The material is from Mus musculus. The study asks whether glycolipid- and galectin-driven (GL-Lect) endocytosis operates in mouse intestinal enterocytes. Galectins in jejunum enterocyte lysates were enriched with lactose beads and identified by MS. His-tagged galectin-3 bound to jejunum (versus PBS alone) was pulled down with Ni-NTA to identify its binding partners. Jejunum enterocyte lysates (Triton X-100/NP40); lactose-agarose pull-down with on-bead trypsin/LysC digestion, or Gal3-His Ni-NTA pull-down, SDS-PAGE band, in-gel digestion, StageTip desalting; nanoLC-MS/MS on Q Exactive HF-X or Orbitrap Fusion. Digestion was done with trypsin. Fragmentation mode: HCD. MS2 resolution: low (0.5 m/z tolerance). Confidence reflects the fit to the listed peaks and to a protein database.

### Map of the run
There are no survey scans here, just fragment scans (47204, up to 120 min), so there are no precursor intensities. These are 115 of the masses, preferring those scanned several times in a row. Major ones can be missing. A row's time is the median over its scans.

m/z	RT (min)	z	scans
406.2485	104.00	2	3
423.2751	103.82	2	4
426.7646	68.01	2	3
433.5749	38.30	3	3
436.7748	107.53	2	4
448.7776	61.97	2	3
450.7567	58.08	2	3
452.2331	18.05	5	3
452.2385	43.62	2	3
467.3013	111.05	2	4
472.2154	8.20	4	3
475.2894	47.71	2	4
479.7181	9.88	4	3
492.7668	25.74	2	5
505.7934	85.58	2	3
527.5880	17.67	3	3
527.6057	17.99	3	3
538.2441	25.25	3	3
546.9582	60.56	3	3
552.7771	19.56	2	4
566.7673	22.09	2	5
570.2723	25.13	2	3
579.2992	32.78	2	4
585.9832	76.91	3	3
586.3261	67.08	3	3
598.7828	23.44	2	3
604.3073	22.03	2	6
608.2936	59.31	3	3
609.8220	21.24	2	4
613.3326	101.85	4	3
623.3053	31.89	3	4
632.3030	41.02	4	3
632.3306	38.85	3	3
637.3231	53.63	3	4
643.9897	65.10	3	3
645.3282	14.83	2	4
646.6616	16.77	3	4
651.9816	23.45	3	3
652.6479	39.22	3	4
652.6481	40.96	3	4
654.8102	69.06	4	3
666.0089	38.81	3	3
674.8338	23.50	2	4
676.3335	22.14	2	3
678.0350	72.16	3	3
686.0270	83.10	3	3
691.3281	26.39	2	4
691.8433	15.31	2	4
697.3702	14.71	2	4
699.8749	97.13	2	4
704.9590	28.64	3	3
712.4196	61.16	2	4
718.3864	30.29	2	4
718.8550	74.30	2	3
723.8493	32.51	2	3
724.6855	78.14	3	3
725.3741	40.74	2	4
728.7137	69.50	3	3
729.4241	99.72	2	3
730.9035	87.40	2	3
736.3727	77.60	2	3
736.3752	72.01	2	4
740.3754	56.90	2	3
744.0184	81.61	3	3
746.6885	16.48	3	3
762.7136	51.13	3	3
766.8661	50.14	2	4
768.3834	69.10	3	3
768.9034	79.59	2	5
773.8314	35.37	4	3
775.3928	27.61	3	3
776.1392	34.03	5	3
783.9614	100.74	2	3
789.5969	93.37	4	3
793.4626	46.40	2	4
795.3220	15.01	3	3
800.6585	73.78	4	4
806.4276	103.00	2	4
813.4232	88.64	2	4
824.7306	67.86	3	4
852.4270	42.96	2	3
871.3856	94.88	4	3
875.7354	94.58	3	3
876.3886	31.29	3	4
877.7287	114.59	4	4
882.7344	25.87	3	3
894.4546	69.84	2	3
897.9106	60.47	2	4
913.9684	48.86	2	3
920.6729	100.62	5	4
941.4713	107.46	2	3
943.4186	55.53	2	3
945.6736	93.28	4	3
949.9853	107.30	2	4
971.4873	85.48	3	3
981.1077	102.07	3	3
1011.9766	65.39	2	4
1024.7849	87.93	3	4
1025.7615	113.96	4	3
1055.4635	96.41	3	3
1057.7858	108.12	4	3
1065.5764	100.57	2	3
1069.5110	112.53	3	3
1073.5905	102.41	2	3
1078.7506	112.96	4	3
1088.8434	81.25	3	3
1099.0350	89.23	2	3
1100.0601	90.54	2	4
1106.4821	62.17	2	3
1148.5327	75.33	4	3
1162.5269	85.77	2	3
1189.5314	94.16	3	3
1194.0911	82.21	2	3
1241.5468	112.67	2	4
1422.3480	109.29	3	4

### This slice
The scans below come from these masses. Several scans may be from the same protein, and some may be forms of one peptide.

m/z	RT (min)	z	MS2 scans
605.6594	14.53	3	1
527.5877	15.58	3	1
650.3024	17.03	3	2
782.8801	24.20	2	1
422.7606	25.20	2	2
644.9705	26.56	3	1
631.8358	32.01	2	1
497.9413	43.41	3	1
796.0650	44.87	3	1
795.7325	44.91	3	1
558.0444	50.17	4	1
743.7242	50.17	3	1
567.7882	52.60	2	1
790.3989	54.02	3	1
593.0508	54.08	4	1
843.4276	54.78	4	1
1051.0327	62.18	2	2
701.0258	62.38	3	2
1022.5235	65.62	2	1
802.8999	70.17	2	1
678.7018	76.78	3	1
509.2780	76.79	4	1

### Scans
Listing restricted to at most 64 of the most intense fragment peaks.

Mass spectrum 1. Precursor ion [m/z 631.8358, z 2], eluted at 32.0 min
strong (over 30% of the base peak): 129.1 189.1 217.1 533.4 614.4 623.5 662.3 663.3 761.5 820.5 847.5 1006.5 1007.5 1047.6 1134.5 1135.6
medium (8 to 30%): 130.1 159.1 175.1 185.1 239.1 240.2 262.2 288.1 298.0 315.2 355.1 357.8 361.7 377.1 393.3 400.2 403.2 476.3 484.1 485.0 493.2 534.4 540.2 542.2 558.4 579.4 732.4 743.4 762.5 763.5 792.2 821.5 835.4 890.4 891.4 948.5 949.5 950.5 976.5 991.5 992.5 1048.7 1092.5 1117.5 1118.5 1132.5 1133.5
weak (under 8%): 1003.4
Fragment assignments:
y1 +R 175.1
y3 +AF 393.3
y4 +W 579.4
y7 +GAI 820.5
y8 +E 949.5
y9 +G 1006.5
y10 +Q 1134.5
y10-17 1117.5
b2-18 239.1
b2-17 240.2
imm(W) 159.1
y7 iso1 821.5
y9 iso1 1007.5
y10-17 iso1 1118.5
y10 iso1 1135.6
Match: KQGEGAIWAFR (99%)
From: E3 ubiquitin-protein ligase TRIM31 (Trim31, Q8R0K2)

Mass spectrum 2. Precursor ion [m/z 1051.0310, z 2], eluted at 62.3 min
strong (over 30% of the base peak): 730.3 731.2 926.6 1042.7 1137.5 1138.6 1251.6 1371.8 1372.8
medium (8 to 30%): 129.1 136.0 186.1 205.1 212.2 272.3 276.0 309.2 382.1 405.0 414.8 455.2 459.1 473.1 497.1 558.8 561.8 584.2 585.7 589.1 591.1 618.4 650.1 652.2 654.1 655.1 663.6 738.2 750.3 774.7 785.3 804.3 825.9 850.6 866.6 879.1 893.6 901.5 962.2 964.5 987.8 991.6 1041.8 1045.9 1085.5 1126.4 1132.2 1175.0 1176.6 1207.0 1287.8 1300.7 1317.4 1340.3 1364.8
Fragment assignments:
y2 +EK 276.0
y6 730.3
y8 +PV 926.6
y10 +PN 1137.5
y11 +N 1251.6
y12 +L 1364.8
b2 +GK 186.1
b7 850.6
b8 +N 964.5
b12 1371.8
y1-18 129.1
y6 iso1 731.2
y10 iso1 1138.6
b12 iso1 1372.8
Match: GKEFQFLNPNPVPEDLEK (90%)
From: E3 ubiquitin-protein ligase TRIM31 (Trim31, Q8R0K2)

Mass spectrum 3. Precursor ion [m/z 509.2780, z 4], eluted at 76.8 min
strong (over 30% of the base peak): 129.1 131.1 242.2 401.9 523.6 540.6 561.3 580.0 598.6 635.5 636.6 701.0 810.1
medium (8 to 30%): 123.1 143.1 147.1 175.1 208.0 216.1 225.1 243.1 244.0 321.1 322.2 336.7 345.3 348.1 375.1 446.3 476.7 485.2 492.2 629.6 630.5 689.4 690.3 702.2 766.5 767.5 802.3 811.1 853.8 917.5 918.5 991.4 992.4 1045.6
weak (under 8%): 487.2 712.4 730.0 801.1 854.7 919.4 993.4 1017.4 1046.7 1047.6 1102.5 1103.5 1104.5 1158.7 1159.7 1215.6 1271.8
Fragment assignments:
y1 +R 175.1
y3 +LS 375.1
y4 +A 446.3
y5 +D 561.3
y6 +K 689.4
y6^2+ 345.3
y7 +I 802.3
y7^2+ 401.9
y8 +D 917.5
y9 +K 1045.6
y9^2+ 523.6
y10 +L 1158.7
y10^2+ 580.0
y11 +L 1271.8
y12^2+ +E 701.0
y13^2+ +M 766.5
y14^2+ +S 810.1
y14^3+ 540.6
y15^2+ +S 853.8
y16^3+ +S 598.6
b2 +LQ 242.2
b13^3+ 492.2
y14-18^2+ 801.1
b2-17 225.1
b5-18 485.2
b11-17 1215.6
y6 iso1 690.3
y8 iso1 918.5
y9 iso1 1046.7
y10 iso1 1159.7
Match: LQSSSMELLKDIKDALSR (99%)
From: E3 ubiquitin-protein ligase TRIM31 (Trim31, Q8R0K2)

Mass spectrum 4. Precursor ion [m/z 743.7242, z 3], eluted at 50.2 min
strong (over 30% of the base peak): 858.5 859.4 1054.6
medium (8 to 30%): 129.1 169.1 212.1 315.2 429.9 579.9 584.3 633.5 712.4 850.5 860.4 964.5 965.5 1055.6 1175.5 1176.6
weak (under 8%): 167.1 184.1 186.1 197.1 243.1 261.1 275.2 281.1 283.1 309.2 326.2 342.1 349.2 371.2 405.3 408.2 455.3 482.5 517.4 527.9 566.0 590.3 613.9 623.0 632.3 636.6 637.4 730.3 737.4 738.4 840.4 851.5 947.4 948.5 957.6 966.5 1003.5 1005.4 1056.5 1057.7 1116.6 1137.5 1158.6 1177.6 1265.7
Compared with scan 2, the neutral mass is about 128.10 Da heavier. The peaks in common include scan 2's b2, b7 and b8. Moved by the same mass: scan 2's y6 to 858.5 (y7 here), y8 to 1054.6 (y9 here), y10 to 1265.7 (y11 here).
Fragment assignments:
y2 +KK 275.2
y4 +LE 517.4
y5 +D 632.3
y7 +PE 858.5
y7^2+ 429.9
y8 +V 957.6
y9 +P 1054.6
y9^2+ 527.9
y11 +PN 1265.7
y11^2+ 633.5
b2 +GK 186.1
b3 +E 315.2
b5 +FQ 590.3
b6 +F 737.4
b7 +L 850.5
b8 +N 964.5
b10 +PN 1175.5
y1-18 129.1
y7-18 840.4
b2-17 169.1
b8-17 947.4
b10-17 1158.6
b7 iso1 851.5
y7 iso1 859.4
b8-17 iso1 948.5
b8 iso1 965.5
y9 iso1 1055.6
b10 iso1 1176.6
Match: GKEFQFLNPNPVPEDLEKK (99%)
From: E3 ubiquitin-protein ligase TRIM31 (Trim31, Q8R0K2)

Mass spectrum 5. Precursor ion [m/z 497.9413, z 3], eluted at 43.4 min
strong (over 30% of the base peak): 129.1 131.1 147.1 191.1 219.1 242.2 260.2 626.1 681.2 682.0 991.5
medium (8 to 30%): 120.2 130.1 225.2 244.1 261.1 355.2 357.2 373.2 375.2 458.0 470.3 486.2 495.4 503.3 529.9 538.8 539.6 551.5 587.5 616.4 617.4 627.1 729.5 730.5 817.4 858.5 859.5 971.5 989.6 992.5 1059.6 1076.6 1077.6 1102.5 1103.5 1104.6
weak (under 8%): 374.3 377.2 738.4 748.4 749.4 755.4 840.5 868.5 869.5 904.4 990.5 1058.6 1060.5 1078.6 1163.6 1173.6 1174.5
Against scan 3, this peptide measures about 542.28 Da lighter. The peaks in common include scan 3's b2. Shifted by that mass, divided by the ion's charge: scan 3's y6 to 147.1 (y1 here), y7 to 260.2 (y2 here), y7^2+ to 131.1 (y2^2+ here), y8 to 375.2 (y3 here), y9 to 503.3 (y4 here).
Fragment assignments:
y1 +K 147.1
y2 +I 260.2
y2^2+ 131.1
y3 +D 375.2
y4 +K 503.3
y5 +L 616.4
y6 +L 729.5
y6^3+ 244.1
y7 +E 858.5
y9 +SM 1076.6
y9^2+ 538.8
y10 +S 1163.6
y11^2+ +S 626.1
b2 +LQ 242.2
y1-18 129.1
y3-18 357.2
y7-18 840.5
y9-18 1058.6
y9-17 1059.6
y9-18^2+ 529.9
b2-17 225.2
b7-18^2+ 373.2
y8^2+ or b9^2+ 495.4
y8-18 or b9-18 971.5
y8 or b9 989.6
y9-17 iso1 1060.5
y9 iso1 1077.6
Match: LQSSSMELLKDIK (99%)
From: E3 ubiquitin-protein ligase TRIM31 (Trim31, Q8R0K2)

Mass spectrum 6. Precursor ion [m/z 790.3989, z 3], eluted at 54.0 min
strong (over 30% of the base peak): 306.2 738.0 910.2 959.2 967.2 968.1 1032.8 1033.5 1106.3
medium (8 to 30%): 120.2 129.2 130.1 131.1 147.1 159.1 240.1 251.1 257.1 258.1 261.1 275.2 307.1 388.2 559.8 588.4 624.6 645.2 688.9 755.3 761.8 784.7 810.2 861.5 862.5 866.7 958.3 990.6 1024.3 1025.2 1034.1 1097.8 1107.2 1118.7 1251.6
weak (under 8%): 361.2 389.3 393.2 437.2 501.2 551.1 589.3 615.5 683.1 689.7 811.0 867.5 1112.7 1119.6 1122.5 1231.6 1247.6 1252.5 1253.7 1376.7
Fragment assignments:
y1 +K 147.1
y2 +Q 275.2
y3 +L 388.2
y4 +L 501.2
y4^2+ 251.1
y5 +S 588.4
y7 +SW 861.5
y8 +E 990.6
y9 +K 1118.7
y9^2+ 559.8
y10 +E 1247.6
y10^2+ 624.6
y11 +E 1376.7
y13^2+ +NK 810.2
y14^2+ +L 866.7
y15^2+ +S 910.2
y16^2+ +N 967.2
y16^3+ 645.2
y17^2+ +M 1032.8
y18^2+ +F 1106.3
y18^3+ 738.0
y19^3+ +A 761.8
b3 +SAF 306.2
b4 +M 437.2
b5 +N 551.1
b10 1122.5
b11 +E 1251.6
b13^2+ +KE 755.3
y1-18 129.2
y2-18 257.1
y2-17 258.1
y10-18^2+ 615.5
a2 131.1
y11^2+ or y17^3+ 688.9
p-18^3+ 784.7
imm(F) 120.2
y3 iso1 389.3
y5 iso1 589.3
y7 iso1 862.5
y9 iso1 1119.6
b11 iso1 1252.5
Match: SAFMNSLNKEEKESWSLLQK (99%)
From: E3 ubiquitin-protein ligase TRIM31 (Trim31, Q8R0K2)

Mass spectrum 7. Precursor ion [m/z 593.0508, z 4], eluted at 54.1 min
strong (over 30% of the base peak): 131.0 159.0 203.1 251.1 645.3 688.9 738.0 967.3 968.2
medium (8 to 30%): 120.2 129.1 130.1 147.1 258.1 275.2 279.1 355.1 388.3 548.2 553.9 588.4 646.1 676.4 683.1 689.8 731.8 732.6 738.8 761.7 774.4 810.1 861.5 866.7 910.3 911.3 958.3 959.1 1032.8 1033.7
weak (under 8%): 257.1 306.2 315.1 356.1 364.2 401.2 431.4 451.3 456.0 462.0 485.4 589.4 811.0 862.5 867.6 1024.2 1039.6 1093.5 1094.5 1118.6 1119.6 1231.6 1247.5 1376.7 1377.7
The same neutral mass as scan 6, in a different charge state and at about the same time. Recurring here: that scan's y13^2+, y14^2+, y15^2+, y16^2+, y16^3+, y17^2+, y18^3+ and y19^3+.
Fragment assignments:
y1 +K 147.1
y2 +Q 275.2
y3 +L 388.3
y4^2+ +L 251.1
y5 +S 588.4
y6 +W 774.4
y7 +S 861.5
y7^2+ 431.4
y9 +KE 1118.6
y10 +E 1247.5
y11 +E 1376.7
y13^2+ +NK 810.1
y14^2+ +L 866.7
y15^2+ +S 910.3
y16^2+ +N 967.3
y16^3+ 645.3
y17^2+ +M 1032.8
y18^3+ +F 738.0
y19^3+ +A 761.7
b3 +SAF 306.2
y1-18 129.1
y2-18 257.1
y2-17 258.1
a2 131.0
y11^2+ or y17^3+ 688.9
imm(F) 120.2
y5 iso1 589.4
y7 iso1 862.5
y9 iso1 1119.6
y11 iso1 1377.7
Match: SAFMNSLNKEEKESWSLLQK (99%)
From: E3 ubiquitin-protein ligase TRIM31 (Trim31, Q8R0K2)

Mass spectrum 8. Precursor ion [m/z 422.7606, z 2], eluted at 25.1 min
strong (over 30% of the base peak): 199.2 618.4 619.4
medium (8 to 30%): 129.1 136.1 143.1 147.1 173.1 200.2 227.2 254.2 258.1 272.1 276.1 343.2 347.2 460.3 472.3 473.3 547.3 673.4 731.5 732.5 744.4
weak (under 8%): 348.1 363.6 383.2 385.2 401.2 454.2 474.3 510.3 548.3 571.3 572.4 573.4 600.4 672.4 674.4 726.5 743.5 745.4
Fragment assignments:
y1 +K 147.1
y2 +E 276.1
y3 +A 347.2
y4 +L 460.3
y5 +S 547.3
y6 +A 618.4
y7 +L 731.5
b2 +LL 227.2
b4 +AS 385.2
y1-18 129.1
y2-18 258.1
y6-18 600.4
a2 199.2
y5 iso1 548.3
y6 iso1 619.4
Match: LLASLAEK (99%)
From: E3 ubiquitin-protein ligase TRIM31 (Trim31, Q8R0K2)

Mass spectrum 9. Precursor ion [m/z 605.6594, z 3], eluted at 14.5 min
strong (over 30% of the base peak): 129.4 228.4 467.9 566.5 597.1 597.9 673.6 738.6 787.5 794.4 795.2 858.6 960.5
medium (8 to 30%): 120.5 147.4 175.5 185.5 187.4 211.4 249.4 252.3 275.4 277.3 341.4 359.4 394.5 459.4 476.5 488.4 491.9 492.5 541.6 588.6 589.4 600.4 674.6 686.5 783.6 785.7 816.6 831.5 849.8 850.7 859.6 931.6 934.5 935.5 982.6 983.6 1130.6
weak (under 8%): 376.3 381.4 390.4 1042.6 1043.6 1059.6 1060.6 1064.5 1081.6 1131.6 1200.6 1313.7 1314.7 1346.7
Fragment assignments:
y2 +KK 275.4
y3 +D 390.4
y7 816.6
y8 +D 931.6
y9 +Q 1059.6
y10 +A 1130.6
y12^2+ +SQ 673.6
y13^3+ +E 492.5
y14^2+ +I 794.4
y15^2+ +Q 858.6
b3 +VQI 341.4
y6-17 686.5
y9-17 1042.6
y14-18^2+ 785.7
y9-17 iso1 1043.6
y9 iso1 1060.6
y10 iso1 1131.6
Match: VQIESQAQDLGQKDKK (99%)
From: E3 ubiquitin-protein ligase TRIM31 (Trim31, Q8R0K2)

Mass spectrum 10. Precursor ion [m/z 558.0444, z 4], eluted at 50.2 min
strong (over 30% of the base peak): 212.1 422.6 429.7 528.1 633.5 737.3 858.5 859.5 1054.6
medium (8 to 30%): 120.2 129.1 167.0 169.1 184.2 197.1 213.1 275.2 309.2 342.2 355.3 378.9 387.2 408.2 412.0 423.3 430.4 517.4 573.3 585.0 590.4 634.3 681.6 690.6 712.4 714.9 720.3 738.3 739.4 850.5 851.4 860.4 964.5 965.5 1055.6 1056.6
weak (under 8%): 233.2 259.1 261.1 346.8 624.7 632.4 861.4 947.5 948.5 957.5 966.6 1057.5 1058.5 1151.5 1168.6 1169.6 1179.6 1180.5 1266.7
The same neutral mass as scan 4, in a different charge state and at about the same time. Recurring here: that scan's y4, y5, y7, y7^2+, y8, y9, y9^2+ and y11^2+.
Fragment assignments:
y2 +KK 275.2
y4 +LE 517.4
y4^2+ 259.1
y5 +D 632.4
y7 +PE 858.5
y7^2+ 429.7
y8 +V 957.5
y9 +P 1054.6
y9^2+ 528.1
y10 +N 1168.6
y10^2+ 585.0
y11^2+ +P 633.5
y11^3+ 422.6
y12^2+ +N 690.6
b5 590.4
b6 +F 737.3
b7 +L 850.5
b8 +N 964.5
y1-18 129.1
y3-17 387.2
b2-17 169.1
b5-17 573.3
b6-17 720.3
b8-17 947.5
imm(F) 120.2
b6 iso1 738.3
y7 iso1 859.5
b8-17 iso1 948.5
b8 iso1 965.5
y9 iso1 1055.6
Match: GKEFQFLNPNPVPEDLEKK (99%)
From: E3 ubiquitin-protein ligase TRIM31 (Trim31, Q8R0K2)

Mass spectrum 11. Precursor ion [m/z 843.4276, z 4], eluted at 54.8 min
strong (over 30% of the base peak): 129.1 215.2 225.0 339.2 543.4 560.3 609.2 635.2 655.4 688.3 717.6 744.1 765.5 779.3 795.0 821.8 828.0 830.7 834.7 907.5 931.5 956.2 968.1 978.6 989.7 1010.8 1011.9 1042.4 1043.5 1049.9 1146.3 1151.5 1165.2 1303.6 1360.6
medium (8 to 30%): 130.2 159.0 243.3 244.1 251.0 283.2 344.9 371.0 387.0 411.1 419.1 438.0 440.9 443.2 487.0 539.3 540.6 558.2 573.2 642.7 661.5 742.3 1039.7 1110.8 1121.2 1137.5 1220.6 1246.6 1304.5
Fragment assignments:
y6 688.3
y6^2+ 344.9
y8 +QD 931.5
y17^2+ 989.7
y19^2+ +QN 1110.8
y20^2+ +A 1146.3
y22^2+ +EA 1246.6
y23^2+ +D 1303.6
y24^2+ +I 1360.6
y26^3+ +TL 978.6
b2 +SH 225.0
b3 +N 339.2
b4 +V 438.0
b5 +T 539.3
b7 +LI 765.5
b8^2+ +D 440.9
b10^2+ +EA 540.6
b11 +A 1151.5
b20^2+ 1121.2
b22^2+ +QA 1220.6
y1-18 129.1
y2-18 244.1
y5-17 558.2
y20-17^2+ or y20-18^2+ 1137.5
Match: SHNVTLIDEAAQNYKVQIESQAQDLGQKDK (99%)
From: E3 ubiquitin-protein ligase TRIM31 (Trim31, Q8R0K2)

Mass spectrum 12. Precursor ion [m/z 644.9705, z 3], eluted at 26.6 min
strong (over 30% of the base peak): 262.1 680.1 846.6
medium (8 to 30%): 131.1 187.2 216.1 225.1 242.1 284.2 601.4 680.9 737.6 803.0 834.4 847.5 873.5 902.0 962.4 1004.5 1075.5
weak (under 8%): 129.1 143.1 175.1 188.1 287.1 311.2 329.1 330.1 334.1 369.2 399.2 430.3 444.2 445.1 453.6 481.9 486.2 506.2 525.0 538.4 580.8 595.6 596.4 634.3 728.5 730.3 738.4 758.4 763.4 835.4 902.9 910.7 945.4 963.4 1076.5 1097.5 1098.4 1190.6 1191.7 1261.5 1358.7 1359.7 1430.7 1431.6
Fragment assignments:
y1 +R 175.1
y2 +S 262.1
y4 +ED 506.2
y5 +K 634.3
y6 +E 763.4
y7 +A 834.4
y8 +Q 962.4
y8^2+ 481.9
y9 +I 1075.5
y9^2+ 538.4
y10 +D 1190.6
y11 +A 1261.5
y12 +P 1358.7
y12^2+ 680.1
y13^2+ +D 737.6
y14^2+ +M 803.0
y15^2+ +S 846.6
y16^2+ +Q 910.7
b2 +IQ 242.1
b3 +S 329.1
y8-17 945.4
y16-18^3+ 601.4
b2-17 225.1
b3-18 311.2
y7 iso1 835.4
y8 iso1 963.4
y9 iso1 1076.5
y10 iso1 1191.7
y12 iso1 1359.7
Match: IQSMDPADIQAEKEDSR (99%)
From: E3 ubiquitin-protein ligase TRIM31 (Trim31, Q8R0K2)

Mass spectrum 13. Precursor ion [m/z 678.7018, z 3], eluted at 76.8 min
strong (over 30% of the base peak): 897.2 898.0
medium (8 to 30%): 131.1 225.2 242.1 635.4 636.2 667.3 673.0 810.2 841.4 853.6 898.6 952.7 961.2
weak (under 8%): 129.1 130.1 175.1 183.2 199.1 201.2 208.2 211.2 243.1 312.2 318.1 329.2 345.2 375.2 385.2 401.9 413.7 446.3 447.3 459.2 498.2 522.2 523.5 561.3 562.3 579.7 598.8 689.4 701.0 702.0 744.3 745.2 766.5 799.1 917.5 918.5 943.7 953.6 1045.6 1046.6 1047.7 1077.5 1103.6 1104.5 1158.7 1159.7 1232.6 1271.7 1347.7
Same neutral mass as scan 3, at another charge and at about the same time. Shared peaks include that scan's y9, y9^2+, y10, y11, y12^2+, y13^2+, y14^2+ and y15^2+.
Fragment assignments:
y1 +R 175.1
y3 +LS 375.2
y4 +A 446.3
y5 +D 561.3
y6 +K 689.4
y6^2+ 345.2
y7^2+ +I 401.9
y8 +D 917.5
y8^2+ 459.2
y9 +K 1045.6
y9^2+ 523.5
y10 +L 1158.7
y11 +L 1271.7
y12^2+ +E 701.0
y13^2+ +M 766.5
y14^2+ +S 810.2
y15^2+ +S 853.6
y16^2+ +S 897.2
y17^2+ +Q 961.2
b2 +LQ 242.1
b3 +S 329.2
b11 1232.6
y17-17^2+ 952.7
b2-17 225.2
y17-18^3+ or y17-17^3+ 635.4
p-18^3+ 673.0
y4 iso1 447.3
y5 iso1 562.3
y8 iso1 918.5
y9 iso1 1046.6
y10 iso1 1159.7
Match: LQSSSMELLKDIKDALSR (99%)
From: E3 ubiquitin-protein ligase TRIM31 (Trim31, Q8R0K2)

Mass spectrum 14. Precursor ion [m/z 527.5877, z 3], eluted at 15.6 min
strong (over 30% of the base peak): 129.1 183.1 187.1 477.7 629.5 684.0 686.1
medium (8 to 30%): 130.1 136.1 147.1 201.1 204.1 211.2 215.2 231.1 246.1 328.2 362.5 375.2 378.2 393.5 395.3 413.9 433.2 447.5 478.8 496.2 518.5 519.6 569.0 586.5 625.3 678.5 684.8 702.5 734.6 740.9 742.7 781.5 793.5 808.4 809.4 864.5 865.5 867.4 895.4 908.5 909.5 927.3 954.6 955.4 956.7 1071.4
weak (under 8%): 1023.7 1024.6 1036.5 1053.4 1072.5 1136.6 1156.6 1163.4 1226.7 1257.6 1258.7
Fragment assignments:
y1 +K 147.1
y2 +G 204.1
y8 895.4
y9 +K 1023.7
y10 +L 1136.6
y10^2+ 569.0
y12^2+ +TE 684.0
b2 +TL 215.2
y1-18 129.1
a2 187.1
y9 iso1 1024.6
Match: TLTELKDDM(ox)NAEGK (98%)
From: E3 ubiquitin-protein ligase TRIM31 (Trim31, Q8R0K2)

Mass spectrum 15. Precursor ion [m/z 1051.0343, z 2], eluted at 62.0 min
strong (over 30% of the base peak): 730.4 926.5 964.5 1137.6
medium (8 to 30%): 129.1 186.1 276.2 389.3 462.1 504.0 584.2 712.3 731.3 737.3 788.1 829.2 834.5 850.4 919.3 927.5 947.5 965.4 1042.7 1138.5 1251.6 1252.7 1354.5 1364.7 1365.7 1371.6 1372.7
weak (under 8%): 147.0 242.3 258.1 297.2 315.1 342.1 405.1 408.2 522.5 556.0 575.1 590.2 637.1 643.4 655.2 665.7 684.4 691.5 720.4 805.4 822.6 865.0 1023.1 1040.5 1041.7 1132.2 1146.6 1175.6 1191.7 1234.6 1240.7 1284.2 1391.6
Same precursor as scan 2 and at about the same time. Shared peaks include scan 2's b8, b12, y2, y6, y8, y10, y11 and y12.
Fragment assignments:
y1 +K 147.0
y2 +E 276.2
y3 +L 389.3
y6 +PED 730.4
y7 +V 829.2
y8 +P 926.5
y9 +N 1040.5
y10 +P 1137.6
y11 +N 1251.6
y12 +L 1364.7
b2 +GK 186.1
b3 +E 315.1
b4 +F 462.1
b5 +Q 590.2
b6 +F 737.3
b7 +L 850.4
b8 +N 964.5
b10 +PN 1175.6
b12 +PV 1371.6
y1-18 129.1
y2-18 258.1
y6-18 712.3
y11-17 1234.6
b3-18 297.2
b6-17 720.4
b8-17 947.5
a7 822.6
y6 iso1 731.3
y8 iso1 927.5
b8 iso1 965.4
y10 iso1 1138.5
y11 iso1 1252.7
y12 iso1 1365.7
b12 iso1 1372.7
Match: GKEFQFLNPNPVPEDLEK (99%)
From: E3 ubiquitin-protein ligase TRIM31 (Trim31, Q8R0K2)

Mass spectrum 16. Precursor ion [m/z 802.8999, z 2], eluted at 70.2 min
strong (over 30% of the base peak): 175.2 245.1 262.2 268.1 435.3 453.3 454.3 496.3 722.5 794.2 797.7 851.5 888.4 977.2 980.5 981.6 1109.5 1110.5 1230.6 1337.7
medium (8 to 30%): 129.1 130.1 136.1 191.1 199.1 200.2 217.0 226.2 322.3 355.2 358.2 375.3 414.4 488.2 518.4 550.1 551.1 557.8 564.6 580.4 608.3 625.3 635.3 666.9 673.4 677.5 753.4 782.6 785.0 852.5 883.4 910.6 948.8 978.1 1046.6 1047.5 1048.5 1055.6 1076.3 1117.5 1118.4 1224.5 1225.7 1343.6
Fragment assignments:
y1 +R 175.2
y2 +S 262.2
y3 +L 375.3
y4 +L 488.2
y5 +F 635.3
y6 +S 722.5
y7 +E 851.5
y8 +E 980.5
y9 +E 1109.5
y10 +D 1224.5
y11 +L 1337.7
b2 +(pyro)-QR 268.1
b4 +LD 496.3
b5 +E 625.3
b7 +EE 883.4
b9 +SF 1117.5
b10 +L 1230.6
b11 +L 1343.6
y2-17 245.1
y3-17 358.2
b5-17 608.3
p-18^2+ 794.2
y7 iso1 852.5
y8 iso1 981.6
y9 iso1 1110.5
b9 iso1 1118.4
y10 iso1 1225.7
Match: (pyro)-QRLDEEESFLLSR (99%)
From: E3 ubiquitin-protein ligase TRIM31 (Trim31, Q8R0K2)

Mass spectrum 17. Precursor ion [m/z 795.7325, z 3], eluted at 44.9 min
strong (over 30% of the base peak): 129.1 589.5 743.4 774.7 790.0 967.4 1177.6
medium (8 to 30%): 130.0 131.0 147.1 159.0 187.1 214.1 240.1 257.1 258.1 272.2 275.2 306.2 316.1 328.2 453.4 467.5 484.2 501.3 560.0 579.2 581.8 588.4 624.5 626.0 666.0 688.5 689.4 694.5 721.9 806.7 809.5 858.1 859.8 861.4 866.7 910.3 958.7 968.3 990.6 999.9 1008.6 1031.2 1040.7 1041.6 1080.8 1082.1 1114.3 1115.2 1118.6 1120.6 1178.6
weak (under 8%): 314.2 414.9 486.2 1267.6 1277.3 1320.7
Against scan 6, the neutral mass is about 16.00 Da heavier. The peaks in common include that scan's y7, y8, y9, y9^2+, y10^2+, y14^2+, y15^2+ and y16^2+. Moved by the same mass, divided by the ion's charge: scan 6's b11 to 1267.6, y17^2+ to 1040.7, y18^2+ to 1114.3, y18^3+ to 743.4.
Fragment assignments:
y1 +K 147.1
y2 +Q 275.2
y4 +LL 501.3
y5 +S 588.4
y6 +W 774.7
y7 +S 861.4
y8 +E 990.6
y9 +K 1118.6
y9^2+ 560.0
y10^2+ +E 624.5
y14^2+ 866.7
y15^2+ +S 910.3
y16^2+ +N 967.4
y17^2+ +M(ox) 1040.7
y18^2+ +F 1114.3
y18^3+ 743.4
b3 +SAF 306.2
b11 1267.6
b14^2+ +KES 806.7
y1-18 129.1
y2-18 257.1
a2 131.0
p-18^3+ 790.0
Match: SAFM(ox)NSLNKEEKESWSLLQK (99%)
From: E3 ubiquitin-protein ligase TRIM31 (Trim31, Q8R0K2)

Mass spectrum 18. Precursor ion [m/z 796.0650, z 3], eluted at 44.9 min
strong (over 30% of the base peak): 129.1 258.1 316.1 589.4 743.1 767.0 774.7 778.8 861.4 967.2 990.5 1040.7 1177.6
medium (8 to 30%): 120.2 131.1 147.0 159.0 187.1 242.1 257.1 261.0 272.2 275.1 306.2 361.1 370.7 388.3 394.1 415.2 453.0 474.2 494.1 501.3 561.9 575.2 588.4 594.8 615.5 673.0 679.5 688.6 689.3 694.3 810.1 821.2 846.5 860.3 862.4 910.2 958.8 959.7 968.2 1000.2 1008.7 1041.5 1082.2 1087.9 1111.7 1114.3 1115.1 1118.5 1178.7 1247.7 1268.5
Fragment assignments:
y1 +K 147.0
y2 +Q 275.1
y3 +L 388.3
y4 +L 501.3
y5 +S 588.4
y6 +W 774.7
y7 +S 861.4
y8 +E 990.5
y9 +K 1118.5
y10 +E 1247.7
y13^2+ +NKE 810.1
y15^2+ +SL 910.2
y16^2+ +N 967.2
y17^2+ +M(ox) 1040.7
y17^3+ 694.3
y18^2+ +F 1114.3
y18^3+ 743.1
y19^3+ +A 767.0
b3 +SAF 306.2
b4 +M(ox) 453.0
y1-18 129.1
y2-18 257.1
y2-17 258.1
y10-18^2+ 615.5
a2 131.1
y11^2+ or b12-18^2+ 689.3
imm(F) 120.2
y7 iso1 862.4
Match: SAFM(ox)NSLNKEEKESWSLLQK selected as M+1 (98%)
From: E3 ubiquitin-protein ligase TRIM31 (Trim31, Q8R0K2)

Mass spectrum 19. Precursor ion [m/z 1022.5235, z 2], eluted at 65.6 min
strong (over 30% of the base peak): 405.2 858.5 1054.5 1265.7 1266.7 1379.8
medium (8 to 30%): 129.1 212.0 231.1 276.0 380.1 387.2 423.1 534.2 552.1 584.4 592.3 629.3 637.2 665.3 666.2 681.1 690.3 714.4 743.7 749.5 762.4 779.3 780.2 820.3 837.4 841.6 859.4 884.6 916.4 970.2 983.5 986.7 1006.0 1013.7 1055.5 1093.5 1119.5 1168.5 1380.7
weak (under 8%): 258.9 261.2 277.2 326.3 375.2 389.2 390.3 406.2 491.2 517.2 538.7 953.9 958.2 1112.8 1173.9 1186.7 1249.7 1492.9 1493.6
Against scan 10, this peptide measures about 185.12 Da lighter. Recurring here: that scan's y4, y7, y9 and y12^2+. Moved by the same mass: scan 10's b5 to 405.2 (b3 here), b6 to 552.1 (b4 here), b7 to 665.3 (b5 here), b8 to 779.3 (b6 here).
Fragment assignments:
y4 517.2
y7 +PED 858.5
y9 +PV 1054.5
y11 +PN 1265.7
y12 +N 1379.8
y12^2+ 690.3
y13 +L 1492.9
y15^2+ +QF 884.6
y16^2+ +F 958.2
b3 +EFQ 405.2
b4 +F 552.1
b5 +L 665.3
b6 +N 779.3
b10 1186.7
y1-18 129.1
b4-18 534.2
b6-17 762.4
a5 637.2
y3-17 or b3-18 387.2
y10 or b10-18 1168.5
p-18^2+ 1013.7
b3 iso1 406.2
y9 iso1 1055.5
y11 iso1 1266.7
y12 iso1 1380.7
Match: EFQFLNPNPVPEDLEKK (99%)
From: E3 ubiquitin-protein ligase TRIM31 (Trim31, Q8R0K2)

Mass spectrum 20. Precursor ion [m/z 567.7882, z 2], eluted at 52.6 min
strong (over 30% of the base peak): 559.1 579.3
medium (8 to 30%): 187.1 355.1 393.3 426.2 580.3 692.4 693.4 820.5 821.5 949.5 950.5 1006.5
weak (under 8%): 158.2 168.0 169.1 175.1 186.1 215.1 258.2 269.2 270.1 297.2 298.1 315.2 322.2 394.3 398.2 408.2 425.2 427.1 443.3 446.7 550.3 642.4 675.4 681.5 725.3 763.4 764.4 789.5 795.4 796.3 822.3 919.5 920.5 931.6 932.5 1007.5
Compared with scan 1, this peptide measures about 128.10 Da lighter. Shared peaks include scan 1's y1, y3, y4, y7, y8 and y9.
Fragment assignments:
y1 +R 175.1
y2 +F 322.2
y3 +A 393.3
y4 +W 579.3
y5 +I 692.4
y6 +A 763.4
y7 +G 820.5
y8 +E 949.5
y9 +G 1006.5
b2 +QG 186.1
b3 +E 315.2
b2-18 168.0
b3-18 297.2
b3-17 298.1
b4-17 355.1
b5-18 425.2
b5-17 426.2
b7-17 725.3
b8-18 795.4
p-18^2+ 559.1
y3 iso1 394.3
b5-17 iso1 427.1
y4 iso1 580.3
y5 iso1 693.4
y6 iso1 764.4
y7 iso1 821.5
y8 iso1 950.5
y9 iso1 1007.5
Match: QGEGAIWAFR (99%)
From: E3 ubiquitin-protein ligase TRIM31 (Trim31, Q8R0K2)

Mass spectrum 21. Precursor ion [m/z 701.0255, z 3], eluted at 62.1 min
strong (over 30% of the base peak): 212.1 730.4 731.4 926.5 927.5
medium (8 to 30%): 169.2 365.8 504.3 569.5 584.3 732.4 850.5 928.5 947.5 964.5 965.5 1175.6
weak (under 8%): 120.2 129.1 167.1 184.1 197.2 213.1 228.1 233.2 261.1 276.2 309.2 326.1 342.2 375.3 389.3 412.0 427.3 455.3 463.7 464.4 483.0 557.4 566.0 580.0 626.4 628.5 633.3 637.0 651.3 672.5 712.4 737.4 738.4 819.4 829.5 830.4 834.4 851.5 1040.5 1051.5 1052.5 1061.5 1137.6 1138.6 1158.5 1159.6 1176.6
The same neutral mass as scan 15, in a different charge state and at about the same time. Shared peaks include scan 15's b10, y2, y3, y6, y7, y8, y9 and y10.
Fragment assignments:
y2 +EK 276.2
y3 +L 389.3
y4 +D 504.3
y5 +E 633.3
y6 +P 730.4
y6^2+ 365.8
y7 +V 829.5
y8 +P 926.5
y9 +N 1040.5
y10 +P 1137.6
y10^2+ 569.5
y11^2+ +N 626.4
b6 737.4
b7 +L 850.5
b8 +N 964.5
b9 +P 1061.5
b10 +N 1175.6
b11^2+ +P 637.0
y1-18 129.1
y6-18 712.4
b2-17 169.2
b8-17 947.5
imm(F) 120.2
y6 iso1 731.4
b6 iso1 738.4
y7 iso1 830.4
b7 iso1 851.5
y8 iso1 927.5
b8 iso1 965.5
y10 iso1 1138.6
b10 iso1 1176.6
Match: GKEFQFLNPNPVPEDLEK (99%)
From: E3 ubiquitin-protein ligase TRIM31 (Trim31, Q8R0K2)

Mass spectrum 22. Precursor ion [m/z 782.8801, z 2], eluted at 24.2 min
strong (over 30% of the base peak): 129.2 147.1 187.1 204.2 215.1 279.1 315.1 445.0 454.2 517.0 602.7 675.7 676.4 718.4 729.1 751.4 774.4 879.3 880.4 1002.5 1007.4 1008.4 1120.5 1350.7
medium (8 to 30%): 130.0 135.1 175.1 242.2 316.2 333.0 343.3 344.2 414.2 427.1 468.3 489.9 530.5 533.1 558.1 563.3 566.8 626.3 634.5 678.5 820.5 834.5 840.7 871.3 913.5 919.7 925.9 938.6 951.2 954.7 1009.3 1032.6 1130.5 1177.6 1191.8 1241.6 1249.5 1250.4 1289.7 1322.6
Compared with scan 14, the neutral mass is about 16.00 Da lighter. Recurring here: that scan's b2, y1 and y2. Shifted by that mass, divided by the ion's charge: scan 14's y8 to 879.3, y9 to 1007.4, y10 to 1120.5, y12^2+ to 675.7.
Fragment assignments:
y1 +K 147.1
y2 +G 204.2
y3 +E 333.0
y8 879.3
y9 +K 1007.4
y10 +L 1120.5
y11 +E 1249.5
y12 +T 1350.7
y12^2+ 675.7
b2 +TL 215.1
y1-18 129.2
b4-18 427.1
a2 187.1
y8 iso1 880.4
y9 iso1 1008.4
y11 iso1 1250.4
Match: TLTELKDDMNAEGK (99%)
From: E3 ubiquitin-protein ligase TRIM31 (Trim31, Q8R0K2)

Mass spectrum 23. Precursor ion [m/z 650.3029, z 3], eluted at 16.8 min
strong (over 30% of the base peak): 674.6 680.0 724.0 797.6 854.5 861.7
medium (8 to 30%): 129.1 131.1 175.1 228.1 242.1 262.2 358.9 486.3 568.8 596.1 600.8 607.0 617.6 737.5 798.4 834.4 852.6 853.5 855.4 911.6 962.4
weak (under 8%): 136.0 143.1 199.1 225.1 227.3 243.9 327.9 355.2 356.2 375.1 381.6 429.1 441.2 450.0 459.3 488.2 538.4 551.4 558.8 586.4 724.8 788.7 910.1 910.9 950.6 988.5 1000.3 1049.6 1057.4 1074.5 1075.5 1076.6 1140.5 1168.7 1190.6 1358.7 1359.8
Compared with scan 12, this peptide measures about 16.00 Da heavier. Shared peaks include that scan's y7, y8, y9, y9^2+, y10, y12, y12^2+ and y13^2+. Shifted by that mass, divided by the ion's charge: scan 12's y15^2+ to 854.5.
Fragment assignments:
y1 +R 175.1
y2 +S 262.2
y7 834.4
y8 +Q 962.4
y9 +I 1075.5
y9^2+ 538.4
y10 +D 1190.6
y10^2+ 596.1
y12 +PA 1358.7
y12^2+ 680.0
y13^2+ +D 737.5
y15^2+ +SM(ox) 854.5
b2 +IQ 242.1
y4-18 488.2
b2-17 225.1
y9 iso1 1076.6
y12 iso1 1359.8
Match: IQSM(ox)DPADIQAEKEDSR (99%)
From: E3 ubiquitin-protein ligase TRIM31 (Trim31, Q8R0K2)

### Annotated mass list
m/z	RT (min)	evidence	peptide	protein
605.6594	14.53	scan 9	VQIESQAQDLGQKDKK	Trim31
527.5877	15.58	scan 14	TLTELKDDM(ox)NAEGK	Trim31
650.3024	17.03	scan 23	IQSM(ox)DPADIQAEKEDSR	Trim31
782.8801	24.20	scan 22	TLTELKDDMNAEGK	Trim31
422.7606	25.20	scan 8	LLASLAEK	Trim31
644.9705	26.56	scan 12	IQSMDPADIQAEKEDSR	Trim31
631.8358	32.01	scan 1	KQGEGAIWAFR	Trim31
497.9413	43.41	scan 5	LQSSSMELLKDIK	Trim31
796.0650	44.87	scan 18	SAFM(ox)NSLNKEEKESWSLLQK selected as M+1	Trim31
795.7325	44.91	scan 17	SAFM(ox)NSLNKEEKESWSLLQK	Trim31
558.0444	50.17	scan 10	GKEFQFLNPNPVPEDLEKK	Trim31
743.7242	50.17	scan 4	GKEFQFLNPNPVPEDLEKK	Trim31
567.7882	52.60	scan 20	QGEGAIWAFR	Trim31
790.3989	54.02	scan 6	SAFMNSLNKEEKESWSLLQK	Trim31
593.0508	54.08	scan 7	SAFMNSLNKEEKESWSLLQK	Trim31
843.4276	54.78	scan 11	SHNVTLIDEAAQNYKVQIESQAQDLGQKDK	Trim31
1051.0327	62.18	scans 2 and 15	GKEFQFLNPNPVPEDLEK	Trim31
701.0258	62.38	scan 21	GKEFQFLNPNPVPEDLEK	Trim31
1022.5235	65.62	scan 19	EFQFLNPNPVPEDLEKK	Trim31
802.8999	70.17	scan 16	(pyro)-QRLDEEESFLLSR	Trim31
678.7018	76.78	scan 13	LQSSSMELLKDIKDALSR	Trim31
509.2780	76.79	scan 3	LQSSSMELLKDIKDALSR	Trim31

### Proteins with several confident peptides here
- Scans 1, 2, 3, 4, 5, 6, 7, 8, 9, 10, 11, 12, 13, 14, 15, 16, 17, 18, 19, 20, 21, 22 and 23: 14 peptides of E3 ubiquitin-protein ligase TRIM31 (Trim31, Q8R0K2). These scans cover residues 69-93, 124-154, 160-170, 189-201, 238-274, 288-301 and 305-324 of its 507 residues.